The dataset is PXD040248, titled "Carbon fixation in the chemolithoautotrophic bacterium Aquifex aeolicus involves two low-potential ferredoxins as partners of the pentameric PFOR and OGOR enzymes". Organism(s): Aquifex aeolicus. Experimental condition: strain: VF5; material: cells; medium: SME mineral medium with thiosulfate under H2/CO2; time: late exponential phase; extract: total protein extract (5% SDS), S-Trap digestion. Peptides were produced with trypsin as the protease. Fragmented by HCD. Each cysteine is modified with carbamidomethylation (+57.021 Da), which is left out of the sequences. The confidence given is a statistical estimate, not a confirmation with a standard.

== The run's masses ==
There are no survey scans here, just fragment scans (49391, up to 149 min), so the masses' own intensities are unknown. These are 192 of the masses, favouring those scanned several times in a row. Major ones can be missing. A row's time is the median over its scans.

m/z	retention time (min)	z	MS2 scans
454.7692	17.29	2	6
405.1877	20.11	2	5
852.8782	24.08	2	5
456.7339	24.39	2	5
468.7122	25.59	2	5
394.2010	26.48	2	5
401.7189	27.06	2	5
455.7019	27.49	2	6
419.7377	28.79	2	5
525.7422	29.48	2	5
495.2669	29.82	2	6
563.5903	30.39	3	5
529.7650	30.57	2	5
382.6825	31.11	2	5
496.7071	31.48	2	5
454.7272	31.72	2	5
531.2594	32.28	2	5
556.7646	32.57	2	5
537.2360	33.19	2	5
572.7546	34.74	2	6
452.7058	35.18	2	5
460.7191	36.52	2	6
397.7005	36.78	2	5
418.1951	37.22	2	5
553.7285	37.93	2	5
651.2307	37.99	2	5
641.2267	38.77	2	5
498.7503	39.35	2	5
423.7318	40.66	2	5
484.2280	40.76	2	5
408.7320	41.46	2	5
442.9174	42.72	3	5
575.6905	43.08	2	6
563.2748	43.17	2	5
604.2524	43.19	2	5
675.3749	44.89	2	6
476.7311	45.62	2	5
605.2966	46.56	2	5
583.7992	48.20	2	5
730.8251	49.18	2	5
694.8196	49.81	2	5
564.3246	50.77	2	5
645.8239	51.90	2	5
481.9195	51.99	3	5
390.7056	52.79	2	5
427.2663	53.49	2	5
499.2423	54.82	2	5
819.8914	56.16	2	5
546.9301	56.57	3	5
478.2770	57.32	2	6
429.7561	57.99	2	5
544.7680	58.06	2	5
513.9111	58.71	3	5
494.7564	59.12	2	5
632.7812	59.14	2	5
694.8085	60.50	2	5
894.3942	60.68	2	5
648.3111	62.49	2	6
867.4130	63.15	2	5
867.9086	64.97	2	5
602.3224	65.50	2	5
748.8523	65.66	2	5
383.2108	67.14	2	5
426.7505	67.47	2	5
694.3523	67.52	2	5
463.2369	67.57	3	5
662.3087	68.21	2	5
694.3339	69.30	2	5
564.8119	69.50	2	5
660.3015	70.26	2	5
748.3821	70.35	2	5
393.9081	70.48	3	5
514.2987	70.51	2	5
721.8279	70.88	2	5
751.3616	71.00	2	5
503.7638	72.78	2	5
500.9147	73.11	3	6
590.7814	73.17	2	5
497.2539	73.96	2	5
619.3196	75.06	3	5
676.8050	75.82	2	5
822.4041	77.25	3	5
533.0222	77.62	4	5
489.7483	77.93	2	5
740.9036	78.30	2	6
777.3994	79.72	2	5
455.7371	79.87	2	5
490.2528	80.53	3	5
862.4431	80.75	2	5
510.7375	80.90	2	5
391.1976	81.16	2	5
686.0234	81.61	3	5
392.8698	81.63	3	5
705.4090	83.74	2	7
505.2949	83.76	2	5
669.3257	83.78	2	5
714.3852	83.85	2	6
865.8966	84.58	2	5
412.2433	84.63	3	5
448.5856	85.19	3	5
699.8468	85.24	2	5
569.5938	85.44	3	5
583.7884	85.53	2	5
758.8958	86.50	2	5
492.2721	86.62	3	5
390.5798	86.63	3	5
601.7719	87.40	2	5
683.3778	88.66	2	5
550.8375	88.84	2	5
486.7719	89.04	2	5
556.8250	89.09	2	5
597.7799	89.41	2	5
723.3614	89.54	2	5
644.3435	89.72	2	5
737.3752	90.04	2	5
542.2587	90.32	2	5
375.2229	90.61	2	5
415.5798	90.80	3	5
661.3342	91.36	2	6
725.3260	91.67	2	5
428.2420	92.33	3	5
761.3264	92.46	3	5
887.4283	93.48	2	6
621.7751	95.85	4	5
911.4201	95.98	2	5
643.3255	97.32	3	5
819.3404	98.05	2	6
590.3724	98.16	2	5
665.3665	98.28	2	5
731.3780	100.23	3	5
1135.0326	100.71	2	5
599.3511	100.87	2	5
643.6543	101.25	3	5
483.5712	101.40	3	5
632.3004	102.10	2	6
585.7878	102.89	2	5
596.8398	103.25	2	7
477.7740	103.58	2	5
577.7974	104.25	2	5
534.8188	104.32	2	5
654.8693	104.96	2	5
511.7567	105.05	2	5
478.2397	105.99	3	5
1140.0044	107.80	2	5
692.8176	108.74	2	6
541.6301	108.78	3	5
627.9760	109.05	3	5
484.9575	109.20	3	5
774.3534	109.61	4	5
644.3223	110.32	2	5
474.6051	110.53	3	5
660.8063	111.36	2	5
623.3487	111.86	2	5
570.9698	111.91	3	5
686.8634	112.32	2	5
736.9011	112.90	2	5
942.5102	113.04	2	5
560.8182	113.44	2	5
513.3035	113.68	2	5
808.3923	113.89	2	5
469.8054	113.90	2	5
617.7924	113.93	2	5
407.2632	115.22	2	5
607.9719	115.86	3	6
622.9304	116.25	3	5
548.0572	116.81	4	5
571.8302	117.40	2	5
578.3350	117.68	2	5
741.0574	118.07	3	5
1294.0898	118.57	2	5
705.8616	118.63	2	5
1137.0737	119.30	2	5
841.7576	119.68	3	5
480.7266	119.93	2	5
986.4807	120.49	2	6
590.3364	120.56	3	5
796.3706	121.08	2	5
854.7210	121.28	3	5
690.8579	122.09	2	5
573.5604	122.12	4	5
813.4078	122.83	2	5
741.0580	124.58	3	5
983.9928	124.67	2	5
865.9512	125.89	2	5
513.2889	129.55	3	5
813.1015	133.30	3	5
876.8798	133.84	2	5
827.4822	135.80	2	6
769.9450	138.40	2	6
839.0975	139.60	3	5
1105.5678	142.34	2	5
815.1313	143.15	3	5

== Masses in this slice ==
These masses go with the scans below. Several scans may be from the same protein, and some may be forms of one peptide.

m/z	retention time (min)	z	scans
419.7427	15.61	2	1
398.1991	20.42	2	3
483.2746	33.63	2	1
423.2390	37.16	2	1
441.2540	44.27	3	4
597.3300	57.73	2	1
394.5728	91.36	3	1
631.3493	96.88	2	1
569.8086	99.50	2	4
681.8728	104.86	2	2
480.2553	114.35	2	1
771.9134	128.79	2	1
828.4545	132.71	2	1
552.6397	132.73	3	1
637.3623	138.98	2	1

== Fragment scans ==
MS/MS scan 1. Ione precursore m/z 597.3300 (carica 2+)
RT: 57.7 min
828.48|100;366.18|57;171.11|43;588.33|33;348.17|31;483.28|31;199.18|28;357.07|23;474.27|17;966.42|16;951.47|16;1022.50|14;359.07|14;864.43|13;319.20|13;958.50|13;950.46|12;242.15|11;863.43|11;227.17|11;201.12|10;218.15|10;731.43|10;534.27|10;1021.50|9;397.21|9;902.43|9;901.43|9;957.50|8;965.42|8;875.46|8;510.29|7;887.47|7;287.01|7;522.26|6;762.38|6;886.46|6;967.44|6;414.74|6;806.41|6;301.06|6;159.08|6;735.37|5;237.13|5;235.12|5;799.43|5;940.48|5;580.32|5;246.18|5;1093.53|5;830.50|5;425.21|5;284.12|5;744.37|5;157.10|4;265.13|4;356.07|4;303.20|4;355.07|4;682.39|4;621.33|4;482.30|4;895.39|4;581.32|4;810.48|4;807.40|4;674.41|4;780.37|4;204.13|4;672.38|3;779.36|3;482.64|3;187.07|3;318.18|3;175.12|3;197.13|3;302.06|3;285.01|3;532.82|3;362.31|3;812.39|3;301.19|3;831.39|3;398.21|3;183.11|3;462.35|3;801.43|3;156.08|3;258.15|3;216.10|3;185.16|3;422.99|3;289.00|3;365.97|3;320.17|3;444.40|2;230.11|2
Candidates:
- EVHPGELITAK	secure
From: 3-isopropylmalate dehydratase large subunit (leuC, O67078)
Identified fragments:
m/z 828.48: y8
m/z 366.18: b3
m/z 588.33: p-H2O 2+
m/z 348.17: b3-H2O
m/z 483.28: y9 2+
m/z 199.18: int(LI-CO)
m/z 474.27: y9-H2O 2+
m/z 319.20: y3
m/z 958.50: b9-H2O
m/z 227.17: int(LI)
m/z 201.12: a2
m/z 218.15: y2
m/z 731.43: y7
m/z 397.21: int(PGEL)
m/z 875.46: b8
m/z 510.29: int(PGELI)
m/z 762.38: b7
m/z 414.74: y8 2+
m/z 159.08: int(GE-CO)
m/z 237.13: int(VH)
m/z 235.12: int(HP)
m/z 284.12: int(PGE)
m/z 744.37: b7-H2O
m/z 674.41: y6
m/z 187.07: int(GE)
m/z 301.19: y3-H2O
Looks chimeric with: VAASGANVM[Oxidation]EVK, charge 2, m/z 596.30; its peaks: b2 171.11, b3 242.15, y2 246.18, y4 522.26, y5 621.33, y6 735.37, y7 806.41, y8 863.43, y9 950.46, y10 1021.50

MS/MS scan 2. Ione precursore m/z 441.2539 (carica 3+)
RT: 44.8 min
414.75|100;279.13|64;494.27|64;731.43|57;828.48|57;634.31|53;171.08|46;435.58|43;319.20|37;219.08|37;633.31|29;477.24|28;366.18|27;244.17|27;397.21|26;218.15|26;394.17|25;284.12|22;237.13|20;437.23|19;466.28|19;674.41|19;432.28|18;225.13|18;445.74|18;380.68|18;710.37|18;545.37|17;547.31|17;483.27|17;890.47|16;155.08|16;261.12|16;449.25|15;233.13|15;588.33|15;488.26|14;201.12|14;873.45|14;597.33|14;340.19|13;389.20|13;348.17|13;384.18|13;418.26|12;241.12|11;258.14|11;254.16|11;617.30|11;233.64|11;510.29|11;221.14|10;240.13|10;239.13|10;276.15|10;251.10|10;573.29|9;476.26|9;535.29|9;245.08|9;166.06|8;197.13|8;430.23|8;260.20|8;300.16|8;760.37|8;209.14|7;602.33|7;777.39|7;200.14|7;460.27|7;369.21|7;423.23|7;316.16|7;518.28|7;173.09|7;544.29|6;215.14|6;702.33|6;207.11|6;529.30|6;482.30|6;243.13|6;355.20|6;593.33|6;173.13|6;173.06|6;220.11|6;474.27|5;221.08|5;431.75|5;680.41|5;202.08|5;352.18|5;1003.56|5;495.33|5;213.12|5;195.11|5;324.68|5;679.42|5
Against scan 1, the neutral mass is about 128.09 Da heavier. Recurring here: scan 1's y2, y3, y6, y7, y8, y8 2+ and y9 2+. Moved by the same mass: scan 1's b3 to 494.27 (b4 here), b7 to 890.47 (b8 here), b8 to 1003.56 (b9 here).
Candidates:
- KEVHPGELITAK	secure
From: 3-isopropylmalate dehydratase large subunit (leuC, O67078)
Identified fragments:
m/z 414.75: y8 2+
m/z 494.27: b4
m/z 731.43: y7
m/z 828.48: y8
m/z 435.58: p-NH3 3+
m/z 319.20: y3
m/z 477.24: b4-NH3
m/z 366.18: int(EVH)
m/z 397.21: int(PGEL)
m/z 218.15: y2
m/z 284.12: int(PGE)
m/z 237.13: int(VH)
m/z 437.23: b8-NH3 2+
m/z 466.28: a4
m/z 674.41: y6
m/z 432.28: y4
m/z 445.74: b8 2+
m/z 380.68: b7-NH3 2+
m/z 545.37: y5
m/z 483.27: y9 2+
m/z 890.47: b8
m/z 155.08: int(PG)
m/z 588.33: b11 2+
m/z 201.12: y2-NH3
m/z 873.45: b8-NH3
m/z 597.33: y11 2+
m/z 340.19: b3-NH3
m/z 389.20: b7 2+
m/z 348.17: int(EVH-H2O)
m/z 241.12: b2-NH3
m/z 258.14: b2
m/z 510.29: int(PGELI)
m/z 240.13: b2-H2O
m/z 239.13: b4-NH3 2+
m/z 476.26: b4-H2O
m/z 197.13: int(IT-H2O)
m/z 300.16: int(GEL)
m/z 760.37: b7-NH3
m/z 209.14: int(VH-CO)
m/z 777.39: b7
m/z 200.14: y2-H2O
m/z 316.16: b6-NH3 2+
m/z 173.09: int(TA)
m/z 544.29: b10-NH3 2+
m/z 215.14: int(IT)
m/z 243.13: int(EL)
m/z 474.27: y9-H2O 2+
m/z 1003.56: b9
m/z 324.68: b6 2+

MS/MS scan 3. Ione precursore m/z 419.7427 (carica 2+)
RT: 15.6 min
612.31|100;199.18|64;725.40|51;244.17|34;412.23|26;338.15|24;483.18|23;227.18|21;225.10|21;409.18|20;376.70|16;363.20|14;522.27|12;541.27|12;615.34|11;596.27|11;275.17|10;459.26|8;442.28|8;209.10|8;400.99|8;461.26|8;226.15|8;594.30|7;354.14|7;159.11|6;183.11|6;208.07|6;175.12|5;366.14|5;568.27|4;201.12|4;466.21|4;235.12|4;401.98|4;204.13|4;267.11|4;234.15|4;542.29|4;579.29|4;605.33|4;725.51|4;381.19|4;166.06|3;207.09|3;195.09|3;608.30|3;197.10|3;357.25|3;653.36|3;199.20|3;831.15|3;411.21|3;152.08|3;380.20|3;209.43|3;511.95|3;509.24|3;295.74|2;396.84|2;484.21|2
Candidates:
- ILAEHAGK	secure
From: 3-isopropylmalate dehydratase large subunit (leuC, O67078)
Identified fragments:
m/z 612.31: y6
m/z 199.18: a2
m/z 725.40: y7
m/z 412.23: y4
m/z 338.15: int(AEH)
m/z 227.18: b2
m/z 409.18: int(AEHA)
m/z 363.20: y7 2+
m/z 541.27: y5
m/z 275.17: y3
m/z 209.10: int(HA)
m/z 594.30: y6-H2O
m/z 204.13: y2
m/z 267.11: int(EH)

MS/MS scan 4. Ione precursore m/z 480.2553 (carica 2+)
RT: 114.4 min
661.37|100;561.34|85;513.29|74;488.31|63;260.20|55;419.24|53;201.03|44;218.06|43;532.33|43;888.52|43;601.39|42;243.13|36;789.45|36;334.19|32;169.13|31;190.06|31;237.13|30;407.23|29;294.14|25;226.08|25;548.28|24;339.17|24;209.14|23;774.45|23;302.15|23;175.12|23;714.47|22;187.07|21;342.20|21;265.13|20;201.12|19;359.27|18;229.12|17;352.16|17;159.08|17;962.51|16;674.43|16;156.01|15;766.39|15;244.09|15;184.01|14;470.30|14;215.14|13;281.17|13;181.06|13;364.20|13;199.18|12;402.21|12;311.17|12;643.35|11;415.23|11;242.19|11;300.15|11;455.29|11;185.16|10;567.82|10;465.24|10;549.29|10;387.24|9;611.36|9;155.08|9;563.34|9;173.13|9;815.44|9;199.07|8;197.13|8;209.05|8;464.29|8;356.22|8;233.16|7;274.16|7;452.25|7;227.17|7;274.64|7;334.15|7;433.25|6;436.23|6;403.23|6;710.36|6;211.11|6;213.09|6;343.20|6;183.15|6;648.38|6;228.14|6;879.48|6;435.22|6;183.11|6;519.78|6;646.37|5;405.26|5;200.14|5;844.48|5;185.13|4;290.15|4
Candidates: unidentified

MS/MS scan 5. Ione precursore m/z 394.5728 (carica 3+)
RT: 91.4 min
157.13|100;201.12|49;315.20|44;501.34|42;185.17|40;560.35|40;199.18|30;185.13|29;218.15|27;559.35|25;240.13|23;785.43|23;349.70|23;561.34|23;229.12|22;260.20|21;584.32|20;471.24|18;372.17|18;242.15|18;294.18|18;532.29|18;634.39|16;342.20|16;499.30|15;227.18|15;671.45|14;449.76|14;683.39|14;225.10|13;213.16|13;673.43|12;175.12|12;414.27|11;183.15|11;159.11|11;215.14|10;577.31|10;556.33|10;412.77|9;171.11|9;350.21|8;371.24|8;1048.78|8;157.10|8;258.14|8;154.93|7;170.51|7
Candidates:
- ALVLSHFVPAK	secure
From: 3-isopropylmalate dehydratase large subunit (leuC, O67078)
Identified fragments:
m/z 157.13: a2
m/z 201.12: y2-NH3
m/z 315.20: y3
m/z 185.13: b2
m/z 218.15: y2
m/z 785.43: y7
m/z 349.70: y6 2+
m/z 561.34: y5
m/z 471.24: int(SHFV)
m/z 372.17: int(SHF)
m/z 499.30: y9 2+
m/z 449.76: y8 2+
m/z 414.27: y4

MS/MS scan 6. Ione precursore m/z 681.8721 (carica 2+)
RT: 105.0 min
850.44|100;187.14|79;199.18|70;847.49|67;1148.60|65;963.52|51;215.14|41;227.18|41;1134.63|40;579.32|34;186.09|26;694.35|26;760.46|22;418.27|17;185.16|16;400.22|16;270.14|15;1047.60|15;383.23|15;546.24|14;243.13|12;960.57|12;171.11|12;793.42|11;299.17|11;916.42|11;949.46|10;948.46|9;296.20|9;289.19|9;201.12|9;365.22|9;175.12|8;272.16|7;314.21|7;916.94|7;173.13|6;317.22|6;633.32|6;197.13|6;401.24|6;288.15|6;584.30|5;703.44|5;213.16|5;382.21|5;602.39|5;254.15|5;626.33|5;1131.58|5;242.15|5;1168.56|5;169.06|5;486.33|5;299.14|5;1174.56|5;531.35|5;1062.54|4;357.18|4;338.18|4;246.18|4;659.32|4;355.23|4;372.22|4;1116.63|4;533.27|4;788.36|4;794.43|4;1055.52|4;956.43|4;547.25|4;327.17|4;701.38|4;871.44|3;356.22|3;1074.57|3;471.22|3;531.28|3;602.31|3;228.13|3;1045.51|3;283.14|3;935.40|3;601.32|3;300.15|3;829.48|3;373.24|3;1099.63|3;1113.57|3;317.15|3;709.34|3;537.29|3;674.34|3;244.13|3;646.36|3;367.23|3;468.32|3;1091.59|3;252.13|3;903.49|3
Candidates:
- TIGQIGVDGALYR	secure
From: 3-isopropylmalate dehydratase large subunit (leuC, O67078)
Identified fragments:
m/z 850.44: y8
m/z 187.14: a2
m/z 1148.60: y11
m/z 963.52: y9
m/z 215.14: b2
m/z 579.32: y5
m/z 186.09: int(GQ)
m/z 694.35: y6
m/z 400.22: b4
m/z 171.11: int(IG)
m/z 793.42: y7
m/z 299.17: int(IGQ)
m/z 175.12: y1
m/z 272.16: b3
m/z 197.13: b2-H2O
m/z 382.21: b4-H2O
m/z 254.15: b3-H2O
m/z 1131.58: y11-NH3
m/z 242.15: int(QI)
m/z 357.18: int(DGAL)
m/z 338.18: y2
m/z 372.22: a4
m/z 1074.57: y10-NH3
m/z 537.29: y10-H2O 2+
m/z 1091.59: y10

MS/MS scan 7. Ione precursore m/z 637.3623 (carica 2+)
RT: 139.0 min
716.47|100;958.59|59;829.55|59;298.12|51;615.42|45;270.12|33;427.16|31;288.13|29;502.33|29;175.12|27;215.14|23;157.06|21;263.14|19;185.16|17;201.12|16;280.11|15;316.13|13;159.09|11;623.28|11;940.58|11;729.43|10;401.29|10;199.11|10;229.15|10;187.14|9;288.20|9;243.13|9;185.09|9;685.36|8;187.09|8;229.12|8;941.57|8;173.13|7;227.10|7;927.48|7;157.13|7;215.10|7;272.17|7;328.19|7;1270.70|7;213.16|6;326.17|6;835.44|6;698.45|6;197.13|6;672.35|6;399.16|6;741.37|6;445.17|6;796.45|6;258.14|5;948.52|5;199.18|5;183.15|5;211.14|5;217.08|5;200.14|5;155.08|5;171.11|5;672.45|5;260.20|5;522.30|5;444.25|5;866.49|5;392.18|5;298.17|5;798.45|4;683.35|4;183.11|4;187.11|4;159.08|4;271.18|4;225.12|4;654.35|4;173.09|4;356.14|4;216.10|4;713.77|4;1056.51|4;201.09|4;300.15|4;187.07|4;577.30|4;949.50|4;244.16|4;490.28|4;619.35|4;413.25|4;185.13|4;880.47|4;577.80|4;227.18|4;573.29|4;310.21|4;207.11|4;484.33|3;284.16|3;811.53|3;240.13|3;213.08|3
Candidates:
- EWELTLTLLR	secure
From: tetrahydrofolate synthase (folC, O67833)
Identified fragments:
m/z 716.47: y6
m/z 958.59: y8
m/z 829.55: y7
m/z 298.12: b2-H2O
m/z 615.42: y5
m/z 427.16: b3-H2O
m/z 288.13: a2
m/z 502.33: y4
m/z 175.12: y1
m/z 215.14: int(LT)
m/z 316.13: b2
m/z 159.09: immonium W
m/z 940.58: y8-H2O
m/z 401.29: y3
m/z 187.14: int(LT-CO)
m/z 288.20: y2
m/z 243.13: int(EL)
m/z 941.57: y8-NH3
m/z 698.45: y6-H2O
m/z 197.13: int(LT-H2O)
m/z 445.17: b3
m/z 199.18: int(LL-CO)
m/z 271.18: y2-NH3
m/z 225.12: int(EL-H2O)
m/z 227.18: int(LL)
m/z 484.33: y4-H2O
m/z 811.53: y7-H2O

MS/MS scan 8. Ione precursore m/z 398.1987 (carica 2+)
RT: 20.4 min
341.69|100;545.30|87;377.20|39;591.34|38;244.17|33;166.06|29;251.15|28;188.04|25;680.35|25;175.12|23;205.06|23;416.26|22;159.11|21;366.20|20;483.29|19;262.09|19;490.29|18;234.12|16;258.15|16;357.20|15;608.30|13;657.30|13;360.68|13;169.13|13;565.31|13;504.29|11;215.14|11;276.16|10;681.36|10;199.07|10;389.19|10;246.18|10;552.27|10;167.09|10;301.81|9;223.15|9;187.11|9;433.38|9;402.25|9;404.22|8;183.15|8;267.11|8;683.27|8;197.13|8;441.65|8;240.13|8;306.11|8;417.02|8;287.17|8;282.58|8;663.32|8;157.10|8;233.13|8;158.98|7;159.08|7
Candidates:
- GM[Oxidation]TITEK	secure
From: 3-isopropylmalate dehydratase large subunit (leuC, O67078)
Identified fragments:
m/z 377.20: y3
m/z 591.34: y5
m/z 205.06: b2
m/z 366.20: p-CH4SO 2+
m/z 490.29: y4
m/z 258.15: y2-H2O
m/z 360.68: y6-H2O 2+
m/z 276.16: y2
m/z 389.19: p-H2O 2+
m/z 306.11: b3
m/z 287.17: y5-H2O 2+

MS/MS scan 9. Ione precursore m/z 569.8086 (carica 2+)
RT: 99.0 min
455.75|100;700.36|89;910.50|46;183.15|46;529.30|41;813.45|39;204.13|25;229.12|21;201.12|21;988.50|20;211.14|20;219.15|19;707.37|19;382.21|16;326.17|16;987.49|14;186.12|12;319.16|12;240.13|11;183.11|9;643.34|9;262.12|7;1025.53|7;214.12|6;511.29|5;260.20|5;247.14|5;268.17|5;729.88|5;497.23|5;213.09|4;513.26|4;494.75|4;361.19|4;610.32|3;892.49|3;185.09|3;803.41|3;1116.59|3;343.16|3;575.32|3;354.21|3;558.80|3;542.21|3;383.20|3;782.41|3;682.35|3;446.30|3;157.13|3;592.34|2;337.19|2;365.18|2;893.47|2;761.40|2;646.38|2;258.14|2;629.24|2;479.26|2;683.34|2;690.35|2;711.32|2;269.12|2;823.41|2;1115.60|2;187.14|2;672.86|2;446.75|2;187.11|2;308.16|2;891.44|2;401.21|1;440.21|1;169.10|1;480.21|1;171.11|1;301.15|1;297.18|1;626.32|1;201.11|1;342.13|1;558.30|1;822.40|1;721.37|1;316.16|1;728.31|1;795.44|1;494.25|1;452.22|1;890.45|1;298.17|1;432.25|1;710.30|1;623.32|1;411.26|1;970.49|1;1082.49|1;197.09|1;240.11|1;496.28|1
Candidates: none found
Part of the spectrum fits: VFNVEKPEDAESVLK, charge 3, m/z 568.63; its peaks: b2 247.14, y2 260.20, b3 361.19, y4 446.30, y6 646.38, y7 761.40, y8 890.45, y9 987.49, y10 1115.60

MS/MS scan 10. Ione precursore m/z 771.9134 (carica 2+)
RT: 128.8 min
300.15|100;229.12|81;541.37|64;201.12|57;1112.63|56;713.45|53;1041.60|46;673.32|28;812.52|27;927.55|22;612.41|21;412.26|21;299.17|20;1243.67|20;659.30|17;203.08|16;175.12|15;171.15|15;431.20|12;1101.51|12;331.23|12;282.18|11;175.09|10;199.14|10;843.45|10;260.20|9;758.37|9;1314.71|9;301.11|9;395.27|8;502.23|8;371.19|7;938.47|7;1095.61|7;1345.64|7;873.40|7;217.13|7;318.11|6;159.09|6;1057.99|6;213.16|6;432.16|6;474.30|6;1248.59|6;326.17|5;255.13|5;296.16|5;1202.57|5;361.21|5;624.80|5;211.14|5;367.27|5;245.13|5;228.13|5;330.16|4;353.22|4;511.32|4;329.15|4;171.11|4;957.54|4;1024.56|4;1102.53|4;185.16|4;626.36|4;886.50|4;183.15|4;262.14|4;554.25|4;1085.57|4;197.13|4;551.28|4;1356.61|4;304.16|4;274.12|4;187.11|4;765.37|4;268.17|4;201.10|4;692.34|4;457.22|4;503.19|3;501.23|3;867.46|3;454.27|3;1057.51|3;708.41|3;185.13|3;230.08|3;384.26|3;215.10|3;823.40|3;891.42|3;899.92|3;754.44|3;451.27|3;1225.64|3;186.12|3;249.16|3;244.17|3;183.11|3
Candidates:
- DLAMANDVTAPLAIK	secure
From: 3-isopropylmalate dehydratase large subunit (leuC, O67078)
Identified fragments:
m/z 300.15: b3
m/z 229.12: b2
m/z 541.37: y5
m/z 201.12: a2
m/z 1112.63: y11
m/z 713.45: y7
m/z 1041.60: y10
m/z 812.52: y8
m/z 927.55: y9
m/z 612.41: y6
m/z 1243.67: y12
m/z 203.08: int(AM)
m/z 431.20: b4
m/z 331.23: y3
m/z 282.18: int(APL)
m/z 175.09: int(AM-CO)
m/z 260.20: y2
m/z 1314.71: y13
m/z 301.11: int(AND)
m/z 395.27: int(PLAI)
m/z 502.23: b5
m/z 1095.61: y11-NH3
m/z 432.16: int(MAND)
m/z 211.14: int(PL)
m/z 353.22: int(APLA)
m/z 329.15: int(NDV)
m/z 1024.56: y10-NH3
m/z 183.15: int(PL-CO)
m/z 274.12: int(AMA)
m/z 187.11: int(DV-CO)
m/z 185.13: int(LA)
m/z 230.08: int(ND)
m/z 215.10: int(DV)

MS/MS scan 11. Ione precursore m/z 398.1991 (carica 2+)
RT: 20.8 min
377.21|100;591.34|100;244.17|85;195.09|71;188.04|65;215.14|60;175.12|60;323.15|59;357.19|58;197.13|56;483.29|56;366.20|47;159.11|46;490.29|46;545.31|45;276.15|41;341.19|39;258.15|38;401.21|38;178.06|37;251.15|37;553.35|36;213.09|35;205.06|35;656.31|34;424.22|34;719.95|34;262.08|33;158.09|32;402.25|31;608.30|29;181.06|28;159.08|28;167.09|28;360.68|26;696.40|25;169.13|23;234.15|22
Same precursor as scan 8 and at about the same time. The peaks in common include that scan's b2, y2, y3, y4 and y5.
Candidates:
- GM[Oxidation]TITEK	secure
From: 3-isopropylmalate dehydratase large subunit (leuC, O67078)
Identified fragments:
m/z 377.21: y3
m/z 591.34: y5
m/z 366.20: p-CH4SO 2+
m/z 490.29: y4
m/z 276.15: y2
m/z 258.15: y2-H2O
m/z 205.06: b2
m/z 360.68: y6-H2O 2+

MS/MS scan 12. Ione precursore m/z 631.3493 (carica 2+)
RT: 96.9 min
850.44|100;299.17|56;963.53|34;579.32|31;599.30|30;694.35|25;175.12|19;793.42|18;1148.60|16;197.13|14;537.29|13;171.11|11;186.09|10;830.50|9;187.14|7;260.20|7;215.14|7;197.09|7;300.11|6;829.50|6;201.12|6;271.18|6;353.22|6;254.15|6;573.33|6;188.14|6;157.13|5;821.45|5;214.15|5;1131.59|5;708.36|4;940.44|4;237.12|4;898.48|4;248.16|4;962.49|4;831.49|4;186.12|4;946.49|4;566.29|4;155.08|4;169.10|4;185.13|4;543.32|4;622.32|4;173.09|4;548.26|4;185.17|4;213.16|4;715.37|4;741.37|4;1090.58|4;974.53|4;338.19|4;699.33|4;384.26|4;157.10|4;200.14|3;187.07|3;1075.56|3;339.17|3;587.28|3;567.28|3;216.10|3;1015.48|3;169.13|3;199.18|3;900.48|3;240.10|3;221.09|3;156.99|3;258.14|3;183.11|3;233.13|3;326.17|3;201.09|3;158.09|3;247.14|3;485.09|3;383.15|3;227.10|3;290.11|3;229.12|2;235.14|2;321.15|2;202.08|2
Compared with scan 6, this peptide measures about 101.05 Da lighter. Shared peaks include scan 6's y1, y2, y5, y6, y7, y8, y9 and y11. Moved by the same mass: that scan's b3 to 171.11 (b2 here), b4 to 299.17 (b3 here).
Candidates:
- IGQIGVDGALYR	secure
From: 3-isopropylmalate dehydratase large subunit (leuC, O67078)
Identified fragments:
m/z 850.44: y8
m/z 299.17: b3
m/z 963.53: y9
m/z 579.32: y5
m/z 694.35: y6
m/z 175.12: y1
m/z 793.42: y7
m/z 1148.60: y11
m/z 537.29: y10-H2O 2+
m/z 171.11: b2
m/z 186.09: int(GQ)
m/z 271.18: a3
m/z 157.13: int(AL-CO)
m/z 1131.59: y11-NH3
m/z 946.49: y9-NH3
m/z 566.29: y11-NH3 2+
m/z 185.13: int(AL)
m/z 338.19: y2
m/z 157.10: int(GV)
m/z 339.17: y6-NH3 2+
m/z 158.09: y1-NH3
m/z 321.15: y2-NH3

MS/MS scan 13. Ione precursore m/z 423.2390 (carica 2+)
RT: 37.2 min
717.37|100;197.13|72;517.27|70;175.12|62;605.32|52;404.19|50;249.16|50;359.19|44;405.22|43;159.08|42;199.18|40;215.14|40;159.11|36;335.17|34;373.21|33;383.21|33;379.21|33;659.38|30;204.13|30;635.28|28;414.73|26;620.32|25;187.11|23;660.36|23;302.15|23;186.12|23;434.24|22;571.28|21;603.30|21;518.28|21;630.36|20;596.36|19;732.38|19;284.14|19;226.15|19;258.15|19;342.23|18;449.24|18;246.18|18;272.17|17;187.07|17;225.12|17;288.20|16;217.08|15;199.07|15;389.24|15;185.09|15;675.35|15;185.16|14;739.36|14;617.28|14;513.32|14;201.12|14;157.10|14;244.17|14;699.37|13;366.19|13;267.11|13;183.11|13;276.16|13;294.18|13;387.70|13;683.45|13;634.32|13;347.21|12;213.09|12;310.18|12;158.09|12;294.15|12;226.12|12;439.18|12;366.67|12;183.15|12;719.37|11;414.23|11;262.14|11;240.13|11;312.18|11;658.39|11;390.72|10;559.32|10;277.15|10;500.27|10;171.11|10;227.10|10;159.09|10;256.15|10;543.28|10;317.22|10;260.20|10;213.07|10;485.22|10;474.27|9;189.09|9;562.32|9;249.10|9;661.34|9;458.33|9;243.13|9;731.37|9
Candidates:
- KPWVMGK	secure
From: 3-isopropylmalate dehydratase large subunit (leuC, O67078)
Identified fragments:
m/z 717.37: y6
m/z 359.19: y6 2+
m/z 335.17: y3
m/z 204.13: y2
m/z 414.73: p-NH3 2+
m/z 620.32: y5
m/z 187.11: y2-NH3
m/z 302.15: y5-NH3 2+
m/z 186.12: y2-H2O
m/z 434.24: y4
m/z 603.30: y5-NH3
m/z 226.15: b2
m/z 699.37: b6
m/z 414.23: p-H2O 2+
m/z 159.09: immonium W

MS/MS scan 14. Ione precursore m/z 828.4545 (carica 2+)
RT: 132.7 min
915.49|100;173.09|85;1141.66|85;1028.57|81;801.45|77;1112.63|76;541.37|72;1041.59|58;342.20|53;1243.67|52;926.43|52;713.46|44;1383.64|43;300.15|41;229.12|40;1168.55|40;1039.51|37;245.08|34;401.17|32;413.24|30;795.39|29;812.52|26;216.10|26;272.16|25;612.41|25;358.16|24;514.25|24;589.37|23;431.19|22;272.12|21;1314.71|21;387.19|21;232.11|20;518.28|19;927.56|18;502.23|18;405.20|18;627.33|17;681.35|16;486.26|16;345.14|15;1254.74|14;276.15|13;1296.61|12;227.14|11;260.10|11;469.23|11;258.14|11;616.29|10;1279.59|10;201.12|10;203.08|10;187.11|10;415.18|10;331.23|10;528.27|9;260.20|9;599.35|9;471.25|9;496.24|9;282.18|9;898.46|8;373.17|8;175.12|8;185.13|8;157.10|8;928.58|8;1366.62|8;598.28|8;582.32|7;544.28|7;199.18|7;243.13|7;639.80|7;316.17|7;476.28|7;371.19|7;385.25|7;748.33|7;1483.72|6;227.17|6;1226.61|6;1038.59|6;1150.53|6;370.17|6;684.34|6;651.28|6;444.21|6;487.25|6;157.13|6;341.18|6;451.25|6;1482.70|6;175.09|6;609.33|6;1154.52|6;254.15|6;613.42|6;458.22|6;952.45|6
Compared with scan 10, this peptide measures about 113.08 Da heavier. Recurring here: that scan's y6, y7, y8, y9, y10, y11, y12 and y13. Shifted by that mass: scan 10's b2 to 342.20 (b3 here), b3 to 413.24 (b4 here), b4 to 544.28 (b5 here).
Candidates:
- IDLAMANDVTAPLAIK	secure
From: 3-isopropylmalate dehydratase large subunit (leuC, O67078)
Identified fragments:
m/z 1112.63: y11
m/z 541.37: y5
m/z 1041.59: y10
m/z 342.20: b3
m/z 1243.67: y12
m/z 926.43: b9-NH3
m/z 713.46: y7
m/z 300.15: int(DLA)
m/z 229.12: b2
m/z 413.24: b4
m/z 812.52: y8
m/z 272.16: int(VTA)
m/z 612.41: y6
m/z 431.19: int(DLAM)
m/z 1314.71: y13
m/z 387.19: int(DVTA)
m/z 927.56: y9
m/z 201.12: a2
m/z 331.23: y3
m/z 260.20: y2
m/z 282.18: int(APL)
m/z 544.28: b5
m/z 316.17: int(LAM)
m/z 254.15: int(VTA-H2O)

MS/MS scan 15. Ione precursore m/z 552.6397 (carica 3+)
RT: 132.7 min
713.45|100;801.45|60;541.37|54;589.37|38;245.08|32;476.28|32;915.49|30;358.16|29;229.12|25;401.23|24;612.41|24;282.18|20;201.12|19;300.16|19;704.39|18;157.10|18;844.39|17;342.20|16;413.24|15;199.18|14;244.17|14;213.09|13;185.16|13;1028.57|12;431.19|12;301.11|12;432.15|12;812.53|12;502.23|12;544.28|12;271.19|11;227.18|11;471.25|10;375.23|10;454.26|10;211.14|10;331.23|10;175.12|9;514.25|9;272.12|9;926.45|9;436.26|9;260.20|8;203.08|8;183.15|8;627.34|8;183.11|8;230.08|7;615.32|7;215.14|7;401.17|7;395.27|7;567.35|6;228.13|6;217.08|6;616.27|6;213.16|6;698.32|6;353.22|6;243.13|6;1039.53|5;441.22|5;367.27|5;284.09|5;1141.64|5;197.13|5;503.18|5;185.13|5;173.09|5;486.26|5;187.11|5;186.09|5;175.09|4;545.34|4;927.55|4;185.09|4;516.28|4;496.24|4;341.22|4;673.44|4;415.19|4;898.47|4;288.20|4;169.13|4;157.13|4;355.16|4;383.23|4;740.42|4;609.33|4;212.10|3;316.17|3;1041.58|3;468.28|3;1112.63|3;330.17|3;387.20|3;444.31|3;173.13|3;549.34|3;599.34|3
The same neutral mass as scan 14, in a different charge state and at about the same time. The peaks in common include that scan's y2, y3, y5, y6, y7, y8, y9 and y11.
Candidates:
- IDLAMANDVTAPLAIK	secure
From: 3-isopropylmalate dehydratase large subunit (leuC, O67078)
Identified fragments:
m/z 713.45: y7
m/z 541.37: y5
m/z 229.12: b2
m/z 612.41: y6
m/z 282.18: int(APL)
m/z 201.12: a2
m/z 300.16: int(DLA)
m/z 844.39: b8
m/z 342.20: b3
m/z 413.24: b4
m/z 431.19: int(DLAM)
m/z 301.11: int(AND)
m/z 432.15: int(MAND)
m/z 812.53: y8
m/z 544.28: b5
m/z 271.19: y5 2+
m/z 331.23: y3
m/z 260.20: y2
m/z 615.32: b6
m/z 395.27: int(PLAI)
m/z 353.22: int(APLA)
m/z 927.55: y9
m/z 516.28: a5
m/z 383.23: int(TAPL)
m/z 316.17: int(LAM)
m/z 1112.63: y11
m/z 387.20: int(LAMA)
m/z 444.31: y4
Looks chimeric with: GVDEILINPDITSIR, charge 3, m/z 552.31; its peaks: b2 157.10, y1 175.12, b3 272.12, y2 288.20, y3 375.23, b4 401.17, y4 476.28, b5 514.25, y5 589.37, b6 627.34, y6 704.39, b7 740.42, y7 801.45, y8 915.49, y9 1028.57

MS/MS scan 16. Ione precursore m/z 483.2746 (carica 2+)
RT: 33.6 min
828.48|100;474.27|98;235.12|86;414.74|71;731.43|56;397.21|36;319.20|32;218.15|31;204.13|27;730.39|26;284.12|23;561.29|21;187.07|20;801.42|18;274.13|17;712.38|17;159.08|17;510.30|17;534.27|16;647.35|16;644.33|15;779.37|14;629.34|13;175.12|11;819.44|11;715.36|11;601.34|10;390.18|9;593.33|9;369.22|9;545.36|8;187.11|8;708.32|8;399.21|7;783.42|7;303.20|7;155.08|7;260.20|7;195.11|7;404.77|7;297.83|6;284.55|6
Compared with scan 1, this peptide measures about 228.11 Da lighter. The peaks in common include that scan's y2, y3, y7, y8 and y8 2+. Shifted by that mass: scan 1's b7 to 534.27 (b5 here), b8 to 647.35 (b6 here).
Candidates:
- HPGELITAK	secure
From: 3-isopropylmalate dehydratase large subunit (leuC, O67078)
Identified fragments:
m/z 828.48: y8
m/z 474.27: p-H2O 2+
m/z 235.12: b2
m/z 414.74: y8 2+
m/z 731.43: y7
m/z 397.21: int(PGEL)
m/z 319.20: y3
m/z 218.15: y2
m/z 730.39: b7-H2O
m/z 284.12: int(PGE)
m/z 187.07: int(GE)
m/z 801.42: b8-H2O
m/z 274.13: b3-H2O
m/z 159.08: int(GE-CO)
m/z 510.30: int(PGELI)
m/z 534.27: b5
m/z 647.35: b6
m/z 629.34: b6-H2O
m/z 819.44: b8
m/z 545.36: y5
m/z 155.08: int(PG)

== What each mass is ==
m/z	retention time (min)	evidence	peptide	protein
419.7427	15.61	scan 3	ILAEHAGK	leuC
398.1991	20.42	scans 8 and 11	GM[Oxidation]TITEK	leuC
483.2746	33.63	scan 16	HPGELITAK	leuC
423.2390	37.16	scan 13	KPWVMGK	leuC
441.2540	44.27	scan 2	KEVHPGELITAK	leuC
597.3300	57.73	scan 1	EVHPGELITAK	leuC
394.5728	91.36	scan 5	ALVLSHFVPAK	leuC
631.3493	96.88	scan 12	IGQIGVDGALYR	leuC
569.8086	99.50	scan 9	unknown	-
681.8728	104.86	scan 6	TIGQIGVDGALYR	leuC
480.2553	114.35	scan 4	unknown	-
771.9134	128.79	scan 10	DLAMANDVTAPLAIK	leuC
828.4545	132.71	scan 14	IDLAMANDVTAPLAIK	leuC
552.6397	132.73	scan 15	IDLAMANDVTAPLAIK	leuC
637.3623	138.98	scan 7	EWELTLTLLR	folC

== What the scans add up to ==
- Scans 1, 2, 3, 5, 6, 8, 10, 11, 12, 13, 14, 15 and 16: 11 peptides of 3-isopropylmalate dehydratase large subunit (leuC, O67078). These scans cover residues 2-44, 61-71, 169-175 and 181-193 of its 432 residues.